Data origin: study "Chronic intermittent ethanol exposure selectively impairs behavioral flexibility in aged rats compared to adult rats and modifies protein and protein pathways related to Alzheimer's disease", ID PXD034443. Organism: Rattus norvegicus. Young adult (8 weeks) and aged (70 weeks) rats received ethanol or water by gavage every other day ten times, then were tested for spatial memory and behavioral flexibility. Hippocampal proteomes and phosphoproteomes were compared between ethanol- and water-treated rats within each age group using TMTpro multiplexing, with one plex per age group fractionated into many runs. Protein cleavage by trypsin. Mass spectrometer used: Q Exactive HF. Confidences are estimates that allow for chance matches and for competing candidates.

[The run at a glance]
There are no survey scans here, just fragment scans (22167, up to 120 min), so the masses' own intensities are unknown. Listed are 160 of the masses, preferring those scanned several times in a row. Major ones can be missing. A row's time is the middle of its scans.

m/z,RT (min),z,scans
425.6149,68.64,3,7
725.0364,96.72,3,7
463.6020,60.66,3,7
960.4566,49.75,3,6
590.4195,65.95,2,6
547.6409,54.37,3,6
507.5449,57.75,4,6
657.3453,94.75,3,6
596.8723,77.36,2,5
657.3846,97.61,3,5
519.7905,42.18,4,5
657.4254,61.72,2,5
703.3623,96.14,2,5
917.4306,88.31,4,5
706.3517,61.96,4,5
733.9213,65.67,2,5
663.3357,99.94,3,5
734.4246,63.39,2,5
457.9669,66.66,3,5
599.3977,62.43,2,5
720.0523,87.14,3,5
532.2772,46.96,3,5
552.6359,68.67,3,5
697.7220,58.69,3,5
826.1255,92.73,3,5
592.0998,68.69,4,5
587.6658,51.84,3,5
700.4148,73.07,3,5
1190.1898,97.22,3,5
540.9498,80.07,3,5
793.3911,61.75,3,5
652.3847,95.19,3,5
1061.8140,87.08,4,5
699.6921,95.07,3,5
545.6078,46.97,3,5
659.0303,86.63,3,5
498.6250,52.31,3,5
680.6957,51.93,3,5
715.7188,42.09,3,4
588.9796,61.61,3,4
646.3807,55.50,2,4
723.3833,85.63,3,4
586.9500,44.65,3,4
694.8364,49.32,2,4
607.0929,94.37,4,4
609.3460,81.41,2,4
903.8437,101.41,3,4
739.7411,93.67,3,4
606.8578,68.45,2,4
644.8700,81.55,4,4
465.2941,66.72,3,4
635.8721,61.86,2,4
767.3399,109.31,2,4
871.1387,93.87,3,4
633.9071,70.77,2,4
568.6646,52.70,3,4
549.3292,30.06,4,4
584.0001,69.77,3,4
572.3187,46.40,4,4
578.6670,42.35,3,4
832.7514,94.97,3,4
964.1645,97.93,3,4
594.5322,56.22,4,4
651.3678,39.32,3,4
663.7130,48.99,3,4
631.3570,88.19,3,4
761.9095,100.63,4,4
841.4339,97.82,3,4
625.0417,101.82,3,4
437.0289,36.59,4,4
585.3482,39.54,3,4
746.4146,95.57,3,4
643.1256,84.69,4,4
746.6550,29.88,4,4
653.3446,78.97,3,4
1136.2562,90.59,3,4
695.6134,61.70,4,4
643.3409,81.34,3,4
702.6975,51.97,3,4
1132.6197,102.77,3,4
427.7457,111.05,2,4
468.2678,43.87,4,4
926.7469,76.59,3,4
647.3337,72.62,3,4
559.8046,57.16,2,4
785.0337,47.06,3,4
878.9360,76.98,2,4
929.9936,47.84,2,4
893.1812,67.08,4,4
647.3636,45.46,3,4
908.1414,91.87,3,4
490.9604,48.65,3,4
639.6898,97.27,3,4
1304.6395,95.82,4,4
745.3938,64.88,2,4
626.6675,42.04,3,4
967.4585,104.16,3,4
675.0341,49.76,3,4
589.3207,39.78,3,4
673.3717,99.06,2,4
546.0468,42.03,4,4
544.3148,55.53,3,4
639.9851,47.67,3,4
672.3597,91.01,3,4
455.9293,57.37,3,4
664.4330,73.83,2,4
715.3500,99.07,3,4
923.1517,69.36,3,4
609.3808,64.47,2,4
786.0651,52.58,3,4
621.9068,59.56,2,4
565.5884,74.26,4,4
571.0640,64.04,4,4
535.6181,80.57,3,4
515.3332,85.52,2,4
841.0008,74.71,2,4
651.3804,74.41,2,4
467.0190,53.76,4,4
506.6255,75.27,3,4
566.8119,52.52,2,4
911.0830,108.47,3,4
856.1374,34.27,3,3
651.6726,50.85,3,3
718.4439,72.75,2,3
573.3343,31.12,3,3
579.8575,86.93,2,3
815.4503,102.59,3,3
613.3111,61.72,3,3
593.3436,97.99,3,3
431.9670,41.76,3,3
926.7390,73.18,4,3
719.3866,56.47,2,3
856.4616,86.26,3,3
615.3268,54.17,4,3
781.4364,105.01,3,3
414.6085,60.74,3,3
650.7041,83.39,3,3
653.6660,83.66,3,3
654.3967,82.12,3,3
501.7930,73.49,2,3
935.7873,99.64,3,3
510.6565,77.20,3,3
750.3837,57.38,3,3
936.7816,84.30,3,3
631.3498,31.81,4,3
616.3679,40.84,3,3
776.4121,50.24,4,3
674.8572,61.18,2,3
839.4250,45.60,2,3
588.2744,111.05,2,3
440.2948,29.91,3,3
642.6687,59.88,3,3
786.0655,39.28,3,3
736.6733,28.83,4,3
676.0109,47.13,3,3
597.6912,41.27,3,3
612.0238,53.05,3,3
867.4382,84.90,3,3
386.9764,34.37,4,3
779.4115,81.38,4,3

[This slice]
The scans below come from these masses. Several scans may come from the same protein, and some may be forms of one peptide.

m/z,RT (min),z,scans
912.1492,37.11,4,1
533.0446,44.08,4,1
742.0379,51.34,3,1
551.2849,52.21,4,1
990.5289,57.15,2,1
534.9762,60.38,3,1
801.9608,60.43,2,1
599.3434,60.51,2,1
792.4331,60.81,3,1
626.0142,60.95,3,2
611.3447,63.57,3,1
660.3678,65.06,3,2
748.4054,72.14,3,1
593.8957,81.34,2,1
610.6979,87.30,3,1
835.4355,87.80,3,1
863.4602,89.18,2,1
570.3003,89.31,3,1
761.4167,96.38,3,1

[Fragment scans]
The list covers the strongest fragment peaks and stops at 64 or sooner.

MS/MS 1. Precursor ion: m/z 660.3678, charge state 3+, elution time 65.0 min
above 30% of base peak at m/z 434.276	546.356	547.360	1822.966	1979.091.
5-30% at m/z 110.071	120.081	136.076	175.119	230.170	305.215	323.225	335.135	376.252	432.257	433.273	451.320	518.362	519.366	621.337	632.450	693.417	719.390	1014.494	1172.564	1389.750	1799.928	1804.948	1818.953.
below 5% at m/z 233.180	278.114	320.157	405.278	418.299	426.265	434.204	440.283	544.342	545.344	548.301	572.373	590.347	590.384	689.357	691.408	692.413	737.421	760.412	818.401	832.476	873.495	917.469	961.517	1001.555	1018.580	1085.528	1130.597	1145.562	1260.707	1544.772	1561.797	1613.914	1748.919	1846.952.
Fragment matches: Y immonium 136.076, y_1 175.119, tag ion 305.215, b_1 418.299, b_3 590.347, y_5 621.337, b_4 719.390, y_6-NH3 760.412, b_5 832.476, y_7-NH3 873.495, b_6 961.517, y_8-NH3 1001.555, y_8 1018.580, y_9-NH3 1130.597, y_10 1260.707, y_11 1389.750, y_13-NH3 1544.772, y_13 1561.797, p 1979.091
Best hit: [+304.2071]-LGDELEQIRPSVYR, 90%
Source protein: Bcl-2-related ovarian killer protein (Bok, Q792S6)

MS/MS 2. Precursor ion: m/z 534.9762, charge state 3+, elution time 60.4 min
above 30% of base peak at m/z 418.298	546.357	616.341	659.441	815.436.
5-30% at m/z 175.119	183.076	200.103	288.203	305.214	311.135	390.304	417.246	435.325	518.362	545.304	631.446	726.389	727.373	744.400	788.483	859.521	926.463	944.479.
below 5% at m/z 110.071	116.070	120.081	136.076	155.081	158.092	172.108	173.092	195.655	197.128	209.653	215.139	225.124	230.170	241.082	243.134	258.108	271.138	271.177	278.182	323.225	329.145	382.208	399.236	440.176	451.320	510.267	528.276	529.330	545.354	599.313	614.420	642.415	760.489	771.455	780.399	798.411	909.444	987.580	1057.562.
Fragment matches: y_1-NH3 158.092, int. AQ-CO 172.108, y_1 175.119, int. AQ 200.103, int. LE-CO 215.139, int. LE-H2O 225.124, int. LE 243.134, int. QE 258.108, int. AQA 271.138, y_2-NH3 271.177, y_2 288.203, tag ion 305.214, int. EAQ-H2O 311.135, int. EAQ 329.145, a_1 390.304, y_3-H2O 399.236, y_3 417.246, b_1 418.298, a_2 518.362, y_4-NH3 528.276, b_2-NH3 529.330, y_4 545.304, b_2 546.357, y_5-NH3 599.313, y_5 616.341, a_3 631.446, b_3-NH3 642.415, b_3 659.441, y_6-H2O 726.389, y_6-NH3 727.373, y_6 744.400, a_4 760.489, b_4-NH3 771.455, b_4 788.483, y_7-NH3 798.411, y_7 815.436, b_5 859.521, y_8-H2O 926.463, y_8 944.479, b_6 987.580, y_9 1057.562
Best hit: [+304.2071]-LQLEAQAQELR, 99%
Source protein: Small ribosomal subunit protein mS26 (Mrps26, Q9EPJ3)

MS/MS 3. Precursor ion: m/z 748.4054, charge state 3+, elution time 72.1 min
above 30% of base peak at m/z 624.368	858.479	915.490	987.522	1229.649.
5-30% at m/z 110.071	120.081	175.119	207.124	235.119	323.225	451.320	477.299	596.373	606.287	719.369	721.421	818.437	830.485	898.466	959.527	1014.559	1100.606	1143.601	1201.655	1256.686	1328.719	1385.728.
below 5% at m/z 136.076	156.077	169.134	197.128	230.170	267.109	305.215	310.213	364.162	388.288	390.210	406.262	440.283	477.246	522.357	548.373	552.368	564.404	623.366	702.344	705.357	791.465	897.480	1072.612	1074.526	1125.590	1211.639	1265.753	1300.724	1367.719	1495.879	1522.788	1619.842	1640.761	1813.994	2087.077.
Fragment matches: H immonium 110.071, F immonium 120.081, int. VP-CO 169.134, y_1 175.119, int. VP 197.128, int. PH-CO 207.124, int. PH 235.119, int. HE 267.109, tag ion 305.215, int. PVL 310.213, int. PHE 364.162, y_3 390.210, b_1 406.262, int. PHEL 477.246, b_2 477.299, a_3 596.373, y_5 606.287, b_3 624.368, y_6-NH3 702.344, int. PHELEV 705.357, y_6 719.369, b_4 721.421, y_7 818.437, a_5 830.485, b_5 858.479, y_8-H2O 897.480, y_8-NH3 898.466, y_8 915.490, a_6 959.527, b_6 987.522, y_9 1014.559, a_7 1072.612, b_7 1100.606, y_10-H2O 1125.590, y_10 1143.601, a_8 1201.655, b_8-H2O 1211.639, b_8 1229.649, y_11 1256.686, a_9 1300.724, b_9 1328.719, y_12-H2O 1367.719, y_12 1385.728, y_13 1522.788, y_14 1619.842
Best hit: [+304.2071]-TAFPHELEVPVLSESQR, 99%
Source protein: Peroxisomal ATPase PEX6 (Pex6, P54777)

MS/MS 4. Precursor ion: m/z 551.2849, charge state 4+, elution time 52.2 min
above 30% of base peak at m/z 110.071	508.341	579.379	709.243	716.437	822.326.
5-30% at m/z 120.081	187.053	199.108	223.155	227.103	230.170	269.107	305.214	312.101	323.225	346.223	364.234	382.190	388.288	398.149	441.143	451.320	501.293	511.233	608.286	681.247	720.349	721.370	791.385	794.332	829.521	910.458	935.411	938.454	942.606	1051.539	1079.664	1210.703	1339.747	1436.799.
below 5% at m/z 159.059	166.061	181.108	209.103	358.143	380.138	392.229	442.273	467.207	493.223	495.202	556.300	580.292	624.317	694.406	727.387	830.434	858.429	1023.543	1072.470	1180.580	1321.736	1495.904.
Fragment matches: H immonium 110.071, F immonium 120.081, tag ion 305.214, b_1 442.273, y_1 451.320, y_3 694.406, b_3 720.349, b_4-CH4SO 727.387, b_4 791.385, a_5 910.458, b_5 938.454, a_6 1023.543, b_6 1051.539, b_7 1180.580
Best hit: [+304.2071]-HM[+15.9949]MAFIEQEANEK[+304.2071], 50% or [+304.2071]-HMM[+15.9949]AFIEQEANEK[+304.2071], 45%
Too few site-determining ions to place the modification firmly.
Source protein: V-type proton ATPase subunit E 1 (Atp6v1e1, Q6PCU2)

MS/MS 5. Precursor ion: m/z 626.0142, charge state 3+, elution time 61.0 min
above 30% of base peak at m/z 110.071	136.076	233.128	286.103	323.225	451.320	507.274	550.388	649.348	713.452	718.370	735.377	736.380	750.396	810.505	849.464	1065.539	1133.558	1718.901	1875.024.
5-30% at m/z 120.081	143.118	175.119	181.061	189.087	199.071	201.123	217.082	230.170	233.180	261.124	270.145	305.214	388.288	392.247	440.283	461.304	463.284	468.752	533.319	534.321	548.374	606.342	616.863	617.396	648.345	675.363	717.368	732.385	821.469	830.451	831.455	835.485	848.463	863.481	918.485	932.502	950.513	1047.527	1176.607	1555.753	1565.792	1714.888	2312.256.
Fragment matches: Y immonium 136.076, tag ion 305.214, b_1 392.247, y_1 451.320, b_2 507.274, y_2 550.388, b_3 606.342, b_4-H2O 675.363, y_3 713.452, b_5-H2O 732.385, b_5 750.396, y_4 810.505, a_6 835.485, b_6 863.481, b_7-H2O 932.502, b_7 950.513, b_8-H2O 1047.527, b_8 1065.539, p 1875.024
Best hit: [+304.2071]-SDVSGLSDPYVK[+304.2071] via the M+1 peak, 90%
Source protein: Synaptotagmin-4 (Syt4, P50232)

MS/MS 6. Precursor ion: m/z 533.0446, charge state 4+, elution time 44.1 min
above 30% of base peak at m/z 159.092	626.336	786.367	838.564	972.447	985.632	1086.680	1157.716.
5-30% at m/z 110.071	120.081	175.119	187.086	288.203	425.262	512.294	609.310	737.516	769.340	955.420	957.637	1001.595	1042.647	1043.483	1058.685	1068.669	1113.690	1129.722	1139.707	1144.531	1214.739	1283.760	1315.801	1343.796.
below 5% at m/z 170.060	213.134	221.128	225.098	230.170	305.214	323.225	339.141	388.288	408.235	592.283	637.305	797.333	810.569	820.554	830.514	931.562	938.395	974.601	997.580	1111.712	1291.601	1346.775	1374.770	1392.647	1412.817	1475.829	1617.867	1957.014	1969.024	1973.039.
Fragment matches: H immonium 110.071, F immonium 120.081, W immonium 159.092, y_1 175.119, y_3^2 213.134, int. SH 225.098, y_2 288.203, tag ion 305.214, int. NSH 339.141, y_3-NH3 408.235, y_3 425.262, y_4 512.294, y_5-NH3 609.310, y_5 626.336, b_1 737.516, y_6-NH3 769.340, y_6 786.367, a_2 810.569, b_2-H2O 820.554, b_2 838.564, y_7-NH3 955.420, a_3 957.637, y_7 972.447, b_3 985.632, y_8 1043.483, a_4 1058.685, b_4-H2O 1068.669, b_4 1086.680, a_5 1129.722, b_5-H2O 1139.707, y_9 1144.531, b_5 1157.716, y_10 1291.601, a_6 1315.801, b_6 1343.796, y_11 1392.647, b_8 1617.867
Best hit: [+304.2071]-K[+304.2071]TFTAWC[+57.0215]NSHLR, 99%
Source protein: Alpha-actinin-1 (Actn1, Q9Z1P2) (or a close relative)

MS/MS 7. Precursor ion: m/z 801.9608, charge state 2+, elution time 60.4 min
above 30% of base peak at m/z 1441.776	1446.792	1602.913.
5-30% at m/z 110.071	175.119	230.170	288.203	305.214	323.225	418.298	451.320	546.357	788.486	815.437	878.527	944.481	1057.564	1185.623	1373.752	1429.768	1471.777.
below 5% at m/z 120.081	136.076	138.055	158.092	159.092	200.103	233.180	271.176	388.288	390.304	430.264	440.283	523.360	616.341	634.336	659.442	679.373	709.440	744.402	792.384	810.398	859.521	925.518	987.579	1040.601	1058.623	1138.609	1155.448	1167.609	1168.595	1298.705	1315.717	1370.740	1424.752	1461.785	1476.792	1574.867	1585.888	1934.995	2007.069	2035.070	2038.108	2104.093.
Same neutral mass as scan 2, at another charge and at about the same time. The peaks in common include scan 2's b_6, y_1, y_2, y_5, y_6, y_7, y_8 and y_9.
Fragment matches: y_1-NH3 158.092, y_1 175.119, y_2-NH3 271.176, y_2 288.203, tag ion 305.214, a_1 390.304, b_1 418.298, b_2 546.357, y_5 616.341, b_3 659.442, y_6 744.402, b_4 788.486, y_7 815.437, b_5 859.521, y_8 944.481, b_6 987.579, b_7-H2O 1040.601, y_9 1057.564, b_7 1058.623, y_10-H2O 1167.609, y_10-NH3 1168.595, y_10 1185.623, b_9 1315.717, p 1602.913
Best hit: [+304.2071]-LQLEAQAQELR, 99%
Source protein: Small ribosomal subunit protein mS26 (Mrps26, Q9EPJ3)

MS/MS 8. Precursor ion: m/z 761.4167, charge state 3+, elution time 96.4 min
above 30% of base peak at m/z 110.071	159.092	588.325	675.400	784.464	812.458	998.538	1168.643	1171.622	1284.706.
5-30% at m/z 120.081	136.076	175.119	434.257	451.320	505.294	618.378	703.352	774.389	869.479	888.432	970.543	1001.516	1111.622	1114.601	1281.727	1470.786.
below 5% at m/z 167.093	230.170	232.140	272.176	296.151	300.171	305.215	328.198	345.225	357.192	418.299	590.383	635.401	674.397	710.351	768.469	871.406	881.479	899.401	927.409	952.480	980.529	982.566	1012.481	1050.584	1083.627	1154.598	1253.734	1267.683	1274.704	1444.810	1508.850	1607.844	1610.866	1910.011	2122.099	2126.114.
Fragment matches: H immonium 110.071, W immonium 159.092, y_1 175.119, y_2 232.140, int. WL-CO 272.176, int. WL 300.171, tag ion 305.215, y_3-NH3 328.198, y_3 345.225, int. WLG 357.192, b_1 434.257, b_2 505.294, y_5 588.325, a_3 590.383, b_3 618.378, b_4 675.400, y_6 703.352, y_7 774.389, a_5 784.464, b_5 812.458, y_8-NH3 871.406, y_8 888.432, a_6 970.543, b_6-H2O 980.529, b_6 998.538, y_9 1001.516, a_7 1083.627, b_7 1111.622, y_10 1114.601, y_11-NH3 1154.598, b_8 1168.643, y_11 1171.622, a_9 1253.734, y_12-NH3 1267.683, b_9 1281.727, y_12 1284.706, y_13 1470.786, b_11 1508.850, y_14 1607.844
Best hit: [+304.2071]-EALGHWLGLLNADGWIGR, 99%
Source protein: Mannosyl-oligosaccharide glucosidase (Mogs, O88941)

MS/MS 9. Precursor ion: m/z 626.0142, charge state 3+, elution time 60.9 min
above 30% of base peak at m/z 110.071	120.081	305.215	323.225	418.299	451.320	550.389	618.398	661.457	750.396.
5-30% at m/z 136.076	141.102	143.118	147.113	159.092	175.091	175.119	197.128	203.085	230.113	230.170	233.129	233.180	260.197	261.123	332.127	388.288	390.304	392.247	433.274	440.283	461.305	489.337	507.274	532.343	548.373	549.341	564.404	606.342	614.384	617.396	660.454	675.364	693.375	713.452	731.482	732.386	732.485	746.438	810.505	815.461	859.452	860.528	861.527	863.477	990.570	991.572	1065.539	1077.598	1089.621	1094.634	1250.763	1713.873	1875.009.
Fragment matches: Y immonium 136.076, tag ion 305.215, b_1 392.247, y_1 451.320, b_2 507.274, y_2 550.389, b_3 606.342, b_4-H2O 675.364, b_4 693.375, y_3 713.452, b_5-H2O 732.386, b_5 750.396, y_4 810.505, b_6 863.477, b_8 1065.539
Best hit: [+304.2071]-SDVSGLSDPYVK[+304.2071] via the M+1 peak, 90%
Source protein: Synaptotagmin-4 (Syt4, P50232)

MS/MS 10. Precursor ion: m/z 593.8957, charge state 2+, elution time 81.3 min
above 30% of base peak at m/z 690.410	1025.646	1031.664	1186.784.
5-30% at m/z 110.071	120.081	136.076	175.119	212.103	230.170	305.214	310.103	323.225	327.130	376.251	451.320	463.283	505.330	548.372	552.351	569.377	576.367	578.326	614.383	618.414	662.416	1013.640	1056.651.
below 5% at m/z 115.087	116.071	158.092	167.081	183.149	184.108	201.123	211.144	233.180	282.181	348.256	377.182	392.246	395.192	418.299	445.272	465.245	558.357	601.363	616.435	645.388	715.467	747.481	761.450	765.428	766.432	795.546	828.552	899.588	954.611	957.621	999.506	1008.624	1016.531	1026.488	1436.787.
Fragment matches: y_1-NH3 158.092, y_1 175.119, tag ion 305.214, b_1 392.246, b_2 505.330, y_5-NH3 552.351, y_5 569.377, b_3 618.414, b_4 715.467, y_7 795.546, b_5 828.552, b_6 899.588, p 1186.784
Best hit: [+304.2071]-SLLPLALR, 90%
Source protein: Junctophilin-4 (Jph4, Q69FB3)

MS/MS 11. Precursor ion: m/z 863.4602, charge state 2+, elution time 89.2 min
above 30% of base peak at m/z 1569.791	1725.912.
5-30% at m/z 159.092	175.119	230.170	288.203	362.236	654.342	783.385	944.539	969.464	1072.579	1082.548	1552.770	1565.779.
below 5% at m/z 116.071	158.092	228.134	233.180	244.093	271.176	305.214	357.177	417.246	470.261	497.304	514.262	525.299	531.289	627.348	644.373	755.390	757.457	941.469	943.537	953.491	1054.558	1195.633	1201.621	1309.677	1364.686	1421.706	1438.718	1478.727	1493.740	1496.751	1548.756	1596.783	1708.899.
Fragment matches: y_1-NH3 158.092, W immonium 159.092, y_1 175.119, int. LN 228.134, int. NE 244.093, y_2-NH3 271.176, y_2 288.203, tag ion 305.214, int. LNE 357.177, b_1 362.236, y_3 417.246, int. LLNE 470.261, a_2 497.304, y_4-NH3 514.262, b_2 525.299, y_4 531.289, y_5-NH3 627.348, y_5 644.373, b_3 654.342, a_4 755.390, y_6 757.457, b_4 783.385, a_5 941.469, y_7 943.537, b_5 969.464, a_6 1054.558, y_8 1072.579, b_6 1082.548, b_7 1195.633, y_9 1201.621, b_8 1309.677, y_10 1364.686, b_9 1438.718, p 1725.912
Best hit: [+304.2071]-GYEEWLLNEIR, 99%
Source protein: Alpha-actinin-1 (Actn1, Q9Z1P2) (or a close relative)

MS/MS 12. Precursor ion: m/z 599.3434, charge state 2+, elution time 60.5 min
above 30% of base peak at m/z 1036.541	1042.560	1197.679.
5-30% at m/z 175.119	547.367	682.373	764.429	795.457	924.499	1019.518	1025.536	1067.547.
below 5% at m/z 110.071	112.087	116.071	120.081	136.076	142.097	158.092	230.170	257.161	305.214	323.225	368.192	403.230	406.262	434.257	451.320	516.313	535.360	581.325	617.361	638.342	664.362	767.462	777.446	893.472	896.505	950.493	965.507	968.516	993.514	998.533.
Fragment matches: R-NH3 immonium 112.087, F immonium 120.081, y_1-NH3 158.092, y_1 175.119, y_2-NH3 257.161, tag ion 305.214, y_3 403.230, a_1 406.262, b_1 434.257, y_4 516.313, b_2 581.325, y_5 617.361, b_3-H2O 664.362, b_3 682.373, y_6 764.429, a_4 767.462, b_4-H2O 777.446, b_4 795.457, a_5 896.505, b_5 924.499, p 1197.679
Best hit: [+304.2071]-EFTLEVR, 99%
Source protein: Small ribosomal subunit protein mS26 (Mrps26, Q9EPJ3)

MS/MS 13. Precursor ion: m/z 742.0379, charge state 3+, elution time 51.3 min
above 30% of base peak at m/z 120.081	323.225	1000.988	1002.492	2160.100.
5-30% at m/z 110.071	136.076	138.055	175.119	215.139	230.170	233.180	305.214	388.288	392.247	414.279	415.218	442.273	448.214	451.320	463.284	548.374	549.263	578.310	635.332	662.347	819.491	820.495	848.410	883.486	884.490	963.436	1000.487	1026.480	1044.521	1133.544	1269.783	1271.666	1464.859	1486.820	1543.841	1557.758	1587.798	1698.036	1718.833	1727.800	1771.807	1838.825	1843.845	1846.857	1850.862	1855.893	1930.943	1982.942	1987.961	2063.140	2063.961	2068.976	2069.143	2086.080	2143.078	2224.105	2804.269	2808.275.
Fragment matches: none
Best hit: no peptide assigned

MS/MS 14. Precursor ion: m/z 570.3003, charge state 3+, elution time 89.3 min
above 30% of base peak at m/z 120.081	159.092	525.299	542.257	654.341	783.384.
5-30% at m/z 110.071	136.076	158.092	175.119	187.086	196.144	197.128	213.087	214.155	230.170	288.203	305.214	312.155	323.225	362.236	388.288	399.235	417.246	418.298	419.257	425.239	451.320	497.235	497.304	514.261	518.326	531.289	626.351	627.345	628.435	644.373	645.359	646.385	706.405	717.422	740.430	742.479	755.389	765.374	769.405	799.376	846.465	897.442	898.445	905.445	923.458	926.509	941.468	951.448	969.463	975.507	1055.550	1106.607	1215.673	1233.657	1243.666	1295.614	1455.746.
Fragment matches: none
Best hit: none found

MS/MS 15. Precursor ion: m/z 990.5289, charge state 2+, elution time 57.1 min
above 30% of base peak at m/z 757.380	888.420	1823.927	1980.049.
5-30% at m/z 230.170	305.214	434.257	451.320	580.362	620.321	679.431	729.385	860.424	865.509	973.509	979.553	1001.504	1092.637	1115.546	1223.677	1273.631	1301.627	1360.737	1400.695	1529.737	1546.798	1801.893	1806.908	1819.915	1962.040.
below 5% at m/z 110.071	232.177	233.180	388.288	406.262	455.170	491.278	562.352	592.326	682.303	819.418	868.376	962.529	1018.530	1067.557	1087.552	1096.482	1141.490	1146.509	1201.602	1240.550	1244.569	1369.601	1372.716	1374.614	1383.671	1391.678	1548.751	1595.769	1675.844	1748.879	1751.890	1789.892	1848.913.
Fragment matches: H immonium 110.071, tag ion 305.214, a_1 406.262, b_1 434.257, y_1 451.320, int. GEHM 455.170, b_2 491.278, y_2-H2O 562.352, y_2 580.362, a_3 592.326, b_3 620.321, y_3 679.431, a_4 729.385, b_4 757.380, a_5 860.424, y_4 865.509, b_5 888.420, y_5-NH3 962.529, a_6 973.509, y_5 979.553, b_6 1001.504, a_7 1087.552, y_6 1092.637, b_7 1115.546, y_7 1223.677, a_8 1273.631, b_8 1301.627, y_8 1360.737, b_9-NH3 1383.671, b_9 1400.695, b_10 1529.737, y_10 1546.798, p 1980.049
Best hit: [+304.2071]-EGEHMINWVEK[+304.2071], 99%
Source protein: ATP synthase peripheral stalk subunit b, mitochondrial (Atp5pb, P19511)

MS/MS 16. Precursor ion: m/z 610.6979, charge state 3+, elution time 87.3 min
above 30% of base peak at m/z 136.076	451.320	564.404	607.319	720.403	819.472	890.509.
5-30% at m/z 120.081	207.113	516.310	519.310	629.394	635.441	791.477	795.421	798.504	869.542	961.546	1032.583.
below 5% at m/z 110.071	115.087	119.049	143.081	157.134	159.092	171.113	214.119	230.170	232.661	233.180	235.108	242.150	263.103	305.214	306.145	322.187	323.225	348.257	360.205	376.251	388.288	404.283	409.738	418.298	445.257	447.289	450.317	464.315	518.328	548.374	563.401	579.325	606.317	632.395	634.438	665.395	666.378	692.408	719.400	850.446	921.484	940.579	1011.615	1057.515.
Fragment matches: int. AA-CO 115.087, Y immonium 136.076, int. AA 143.081, int. VA 171.113, int. AY-CO 207.113, int. AAA 214.119, int. AY 235.108, int. VAA 242.150, tag ion 305.214, int. AAY 306.145, a_1 348.257, b_1 376.251, b_2 447.289, y_1 451.320, y_2 564.404, a_3 579.325, b_3 607.319, y_3 635.441, y_10^2 692.408, b_4 720.403, a_5 791.477, y_4 798.504, b_5 819.472, y_5 869.542, b_6 890.509, y_6 940.579, b_7 961.546, y_7 1011.615, b_8 1032.583
Best hit: [+304.2071]-AAC[+57.0215]LVAAAYALK[+304.2071], 99%
Source protein: ATP-binding cassette sub-family D member 2 (Abcd2, Q9QY44)

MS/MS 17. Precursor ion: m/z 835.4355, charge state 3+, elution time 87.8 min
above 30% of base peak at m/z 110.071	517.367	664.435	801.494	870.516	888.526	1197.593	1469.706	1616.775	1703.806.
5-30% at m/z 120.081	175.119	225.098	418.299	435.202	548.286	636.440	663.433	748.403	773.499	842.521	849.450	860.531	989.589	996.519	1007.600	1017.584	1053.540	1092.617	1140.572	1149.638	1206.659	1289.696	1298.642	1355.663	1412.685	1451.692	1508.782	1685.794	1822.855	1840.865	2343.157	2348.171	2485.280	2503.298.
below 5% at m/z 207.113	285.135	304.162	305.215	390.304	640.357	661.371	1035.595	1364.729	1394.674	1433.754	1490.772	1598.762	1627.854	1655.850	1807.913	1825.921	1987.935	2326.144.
Fragment matches: none
Best hit: not identified

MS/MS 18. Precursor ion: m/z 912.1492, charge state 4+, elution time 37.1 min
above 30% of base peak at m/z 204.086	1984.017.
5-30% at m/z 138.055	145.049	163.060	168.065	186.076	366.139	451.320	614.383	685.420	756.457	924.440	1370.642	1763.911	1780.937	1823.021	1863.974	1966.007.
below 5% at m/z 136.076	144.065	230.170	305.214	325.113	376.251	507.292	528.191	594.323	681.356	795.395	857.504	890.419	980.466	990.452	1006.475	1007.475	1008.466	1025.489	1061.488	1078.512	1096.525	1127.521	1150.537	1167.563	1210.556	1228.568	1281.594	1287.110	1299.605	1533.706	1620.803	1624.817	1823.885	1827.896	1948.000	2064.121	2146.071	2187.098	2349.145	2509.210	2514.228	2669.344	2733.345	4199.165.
Fragment matches: Y immonium 136.076, ox HexNAc fragment 138.055, ox HexNAc fragment 144.065, ox HexNAc-2H2O 168.065, ox HexNAc-H2O 186.076, ox HexNAc 204.086, tag ion 305.214, ox HexHexNAc 366.139, b_1 376.251, y_1 451.320, b_2 507.292, ox Hex2HexNAc 528.191, b_3 594.323, y_2 614.383, b_4 681.356, y_3 685.420, y_4 756.457, b_5 795.395, y_5 857.504, b_6 924.440, b_7-H2O 1007.475, b_7-NH3 1008.466, b_7 1025.489, b_8-H2O 1078.512, b_8 1096.525, b_9-NH3 1150.537, b_9 1167.563, Y0 1780.937, Y1 1984.017, Y2 2187.098, Y3 2349.145
Best hit: [+304.2071]-AMSSN[+1864.6342]ETAAYK[+304.2071], 90%
Source protein: dolichyl-diphosphooligosaccharide--protein glycotransferase (Stt3b, A0ABK0L9F4)

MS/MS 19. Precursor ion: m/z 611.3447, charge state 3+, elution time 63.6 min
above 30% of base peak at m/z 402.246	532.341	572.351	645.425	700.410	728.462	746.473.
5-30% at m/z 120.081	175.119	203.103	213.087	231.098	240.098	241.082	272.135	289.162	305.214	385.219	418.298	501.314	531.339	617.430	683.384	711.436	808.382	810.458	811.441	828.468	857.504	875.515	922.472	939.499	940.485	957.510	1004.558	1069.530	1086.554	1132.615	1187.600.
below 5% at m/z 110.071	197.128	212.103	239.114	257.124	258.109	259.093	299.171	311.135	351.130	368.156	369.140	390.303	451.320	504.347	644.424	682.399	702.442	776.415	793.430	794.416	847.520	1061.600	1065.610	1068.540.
Fragment matches: y_1 175.119, int. TE-CO 203.103, int. TE-H2O 213.087, int. TE 231.098, int. EQ-H2O 240.098, int. EE-H2O 241.082, int. QQ 257.124, int. EQ 258.109, int. EE 259.093, y_2-NH3 272.135, y_2 289.162, int. QAV 299.171, tag ion 305.214, y_3-NH3 385.219, a_1 390.303, y_3 402.246, b_1 418.298, y_4 501.314, a_2 504.347, b_2 532.341, y_5 572.351, a_3 617.430, b_3 645.425, y_6-NH3 683.384, y_6 700.410, b_4-H2O 728.462, b_4 746.473, y_7-NH3 811.441, y_7 828.468, a_5 847.520, b_5-H2O 857.504, b_5 875.515, y_8-H2O 939.499, y_8-NH3 940.485, y_8 957.510, b_6 1004.558, y_9-H2O 1068.540, y_9-NH3 1069.530, y_9 1086.554, b_7 1132.615, y_10 1187.600
Best hit: [+304.2071]-LNITEEQQAVLNR, 99%
Source protein: Echinoderm microtubule-associated protein-like 1 (Eml1, Q4V8C3)

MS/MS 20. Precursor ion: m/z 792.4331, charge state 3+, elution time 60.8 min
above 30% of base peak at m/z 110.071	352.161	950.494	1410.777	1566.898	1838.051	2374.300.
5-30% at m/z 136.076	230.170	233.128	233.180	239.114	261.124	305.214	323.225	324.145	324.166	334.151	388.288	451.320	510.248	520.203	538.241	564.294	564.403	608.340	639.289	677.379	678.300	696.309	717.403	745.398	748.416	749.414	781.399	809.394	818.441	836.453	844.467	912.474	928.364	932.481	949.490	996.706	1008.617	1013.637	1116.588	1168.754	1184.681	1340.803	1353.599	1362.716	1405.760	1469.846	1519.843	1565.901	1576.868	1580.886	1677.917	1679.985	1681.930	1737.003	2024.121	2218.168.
Fragment matches: H immonium 110.071, int. TH 239.114, tag ion 305.214, int. HW 324.145, a_3 324.166, b_3-H2O 334.151, b_3 352.161, y_1 451.320, a_4 510.248, b_4 538.241, y_2 564.403, b_5 639.289, b_6-H2O 678.300, b_6 696.309, a_7 781.399, b_7 809.394, y_3 996.706, y_5 1168.754, y_7 1340.803, y_8 1469.846, y_9 1566.898, y_10 1679.985, y_11 1737.003, y_12 1838.051, y_13 2024.121
Best hit: [+42.0106]-ATHWTGLPEGDGDK[+304.2071]LK[+304.2071], 99%
Source protein: Rho GTPase-activating protein 21 (Arhgap21, A0A8I6GDA1)

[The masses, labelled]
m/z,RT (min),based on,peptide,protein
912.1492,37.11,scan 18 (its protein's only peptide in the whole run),[+304.2071]-AMSSN[+1864.6342]ETAAYK[+304.2071],Stt3b (rests on one peptide)
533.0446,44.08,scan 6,[+304.2071]-K[+304.2071]TFTAWC[+57.0215]NSHLR,Actn1 (or a close relative)
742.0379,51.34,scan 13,unassigned,-
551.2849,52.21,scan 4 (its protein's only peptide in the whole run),[+304.2071]-HM[+15.9949]MAFIEQEANEK[+304.2071] (site uncertain),Atp6v1e1 (rests on one peptide)
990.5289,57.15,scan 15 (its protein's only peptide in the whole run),[+304.2071]-EGEHMINWVEK[+304.2071],Atp5pb (rests on one peptide)
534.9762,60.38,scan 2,[+304.2071]-LQLEAQAQELR,Mrps26
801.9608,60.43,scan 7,[+304.2071]-LQLEAQAQELR,Mrps26
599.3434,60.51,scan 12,[+304.2071]-EFTLEVR,Mrps26
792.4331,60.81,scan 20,[+42.0106]-ATHWTGLPEGDGDK[+304.2071]LK[+304.2071],Arhgap21
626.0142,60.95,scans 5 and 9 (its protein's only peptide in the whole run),[+304.2071]-SDVSGLSDPYVK[+304.2071] via the M+1 peak,Syt4 (rests on one peptide)
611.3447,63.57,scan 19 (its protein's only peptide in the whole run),[+304.2071]-LNITEEQQAVLNR,Eml1 (rests on one peptide)
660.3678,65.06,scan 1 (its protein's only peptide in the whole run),[+304.2071]-LGDELEQIRPSVYR,Bok (rests on one peptide)
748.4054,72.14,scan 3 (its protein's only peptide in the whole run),[+304.2071]-TAFPHELEVPVLSESQR,Pex6 (rests on one peptide)
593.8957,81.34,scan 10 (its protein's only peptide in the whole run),[+304.2071]-SLLPLALR,Jph4 (rests on one peptide)
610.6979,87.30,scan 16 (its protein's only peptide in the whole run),[+304.2071]-AAC[+57.0215]LVAAAYALK[+304.2071],Abcd2 (rests on one peptide)
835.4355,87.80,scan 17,unassigned,-
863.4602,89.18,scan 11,[+304.2071]-GYEEWLLNEIR,Actn1 (or a close relative)
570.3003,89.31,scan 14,unassigned,-
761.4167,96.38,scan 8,[+304.2071]-EALGHWLGLLNADGWIGR,Mogs

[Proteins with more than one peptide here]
- Scans 2, 7 and 12: 2 peptides of Small ribosomal subunit protein mS26 (Mrps26, Q9EPJ3). These scans cover residues 73-79 and 124-134 of its 200 residues.
- Scans 6 and 11: 2 peptides of Alpha-actinin-1 (Actn1, Q9Z1P2). These scans cover residues 35-46 and 377-387 of its 892 residues. Each could also come from a close relative.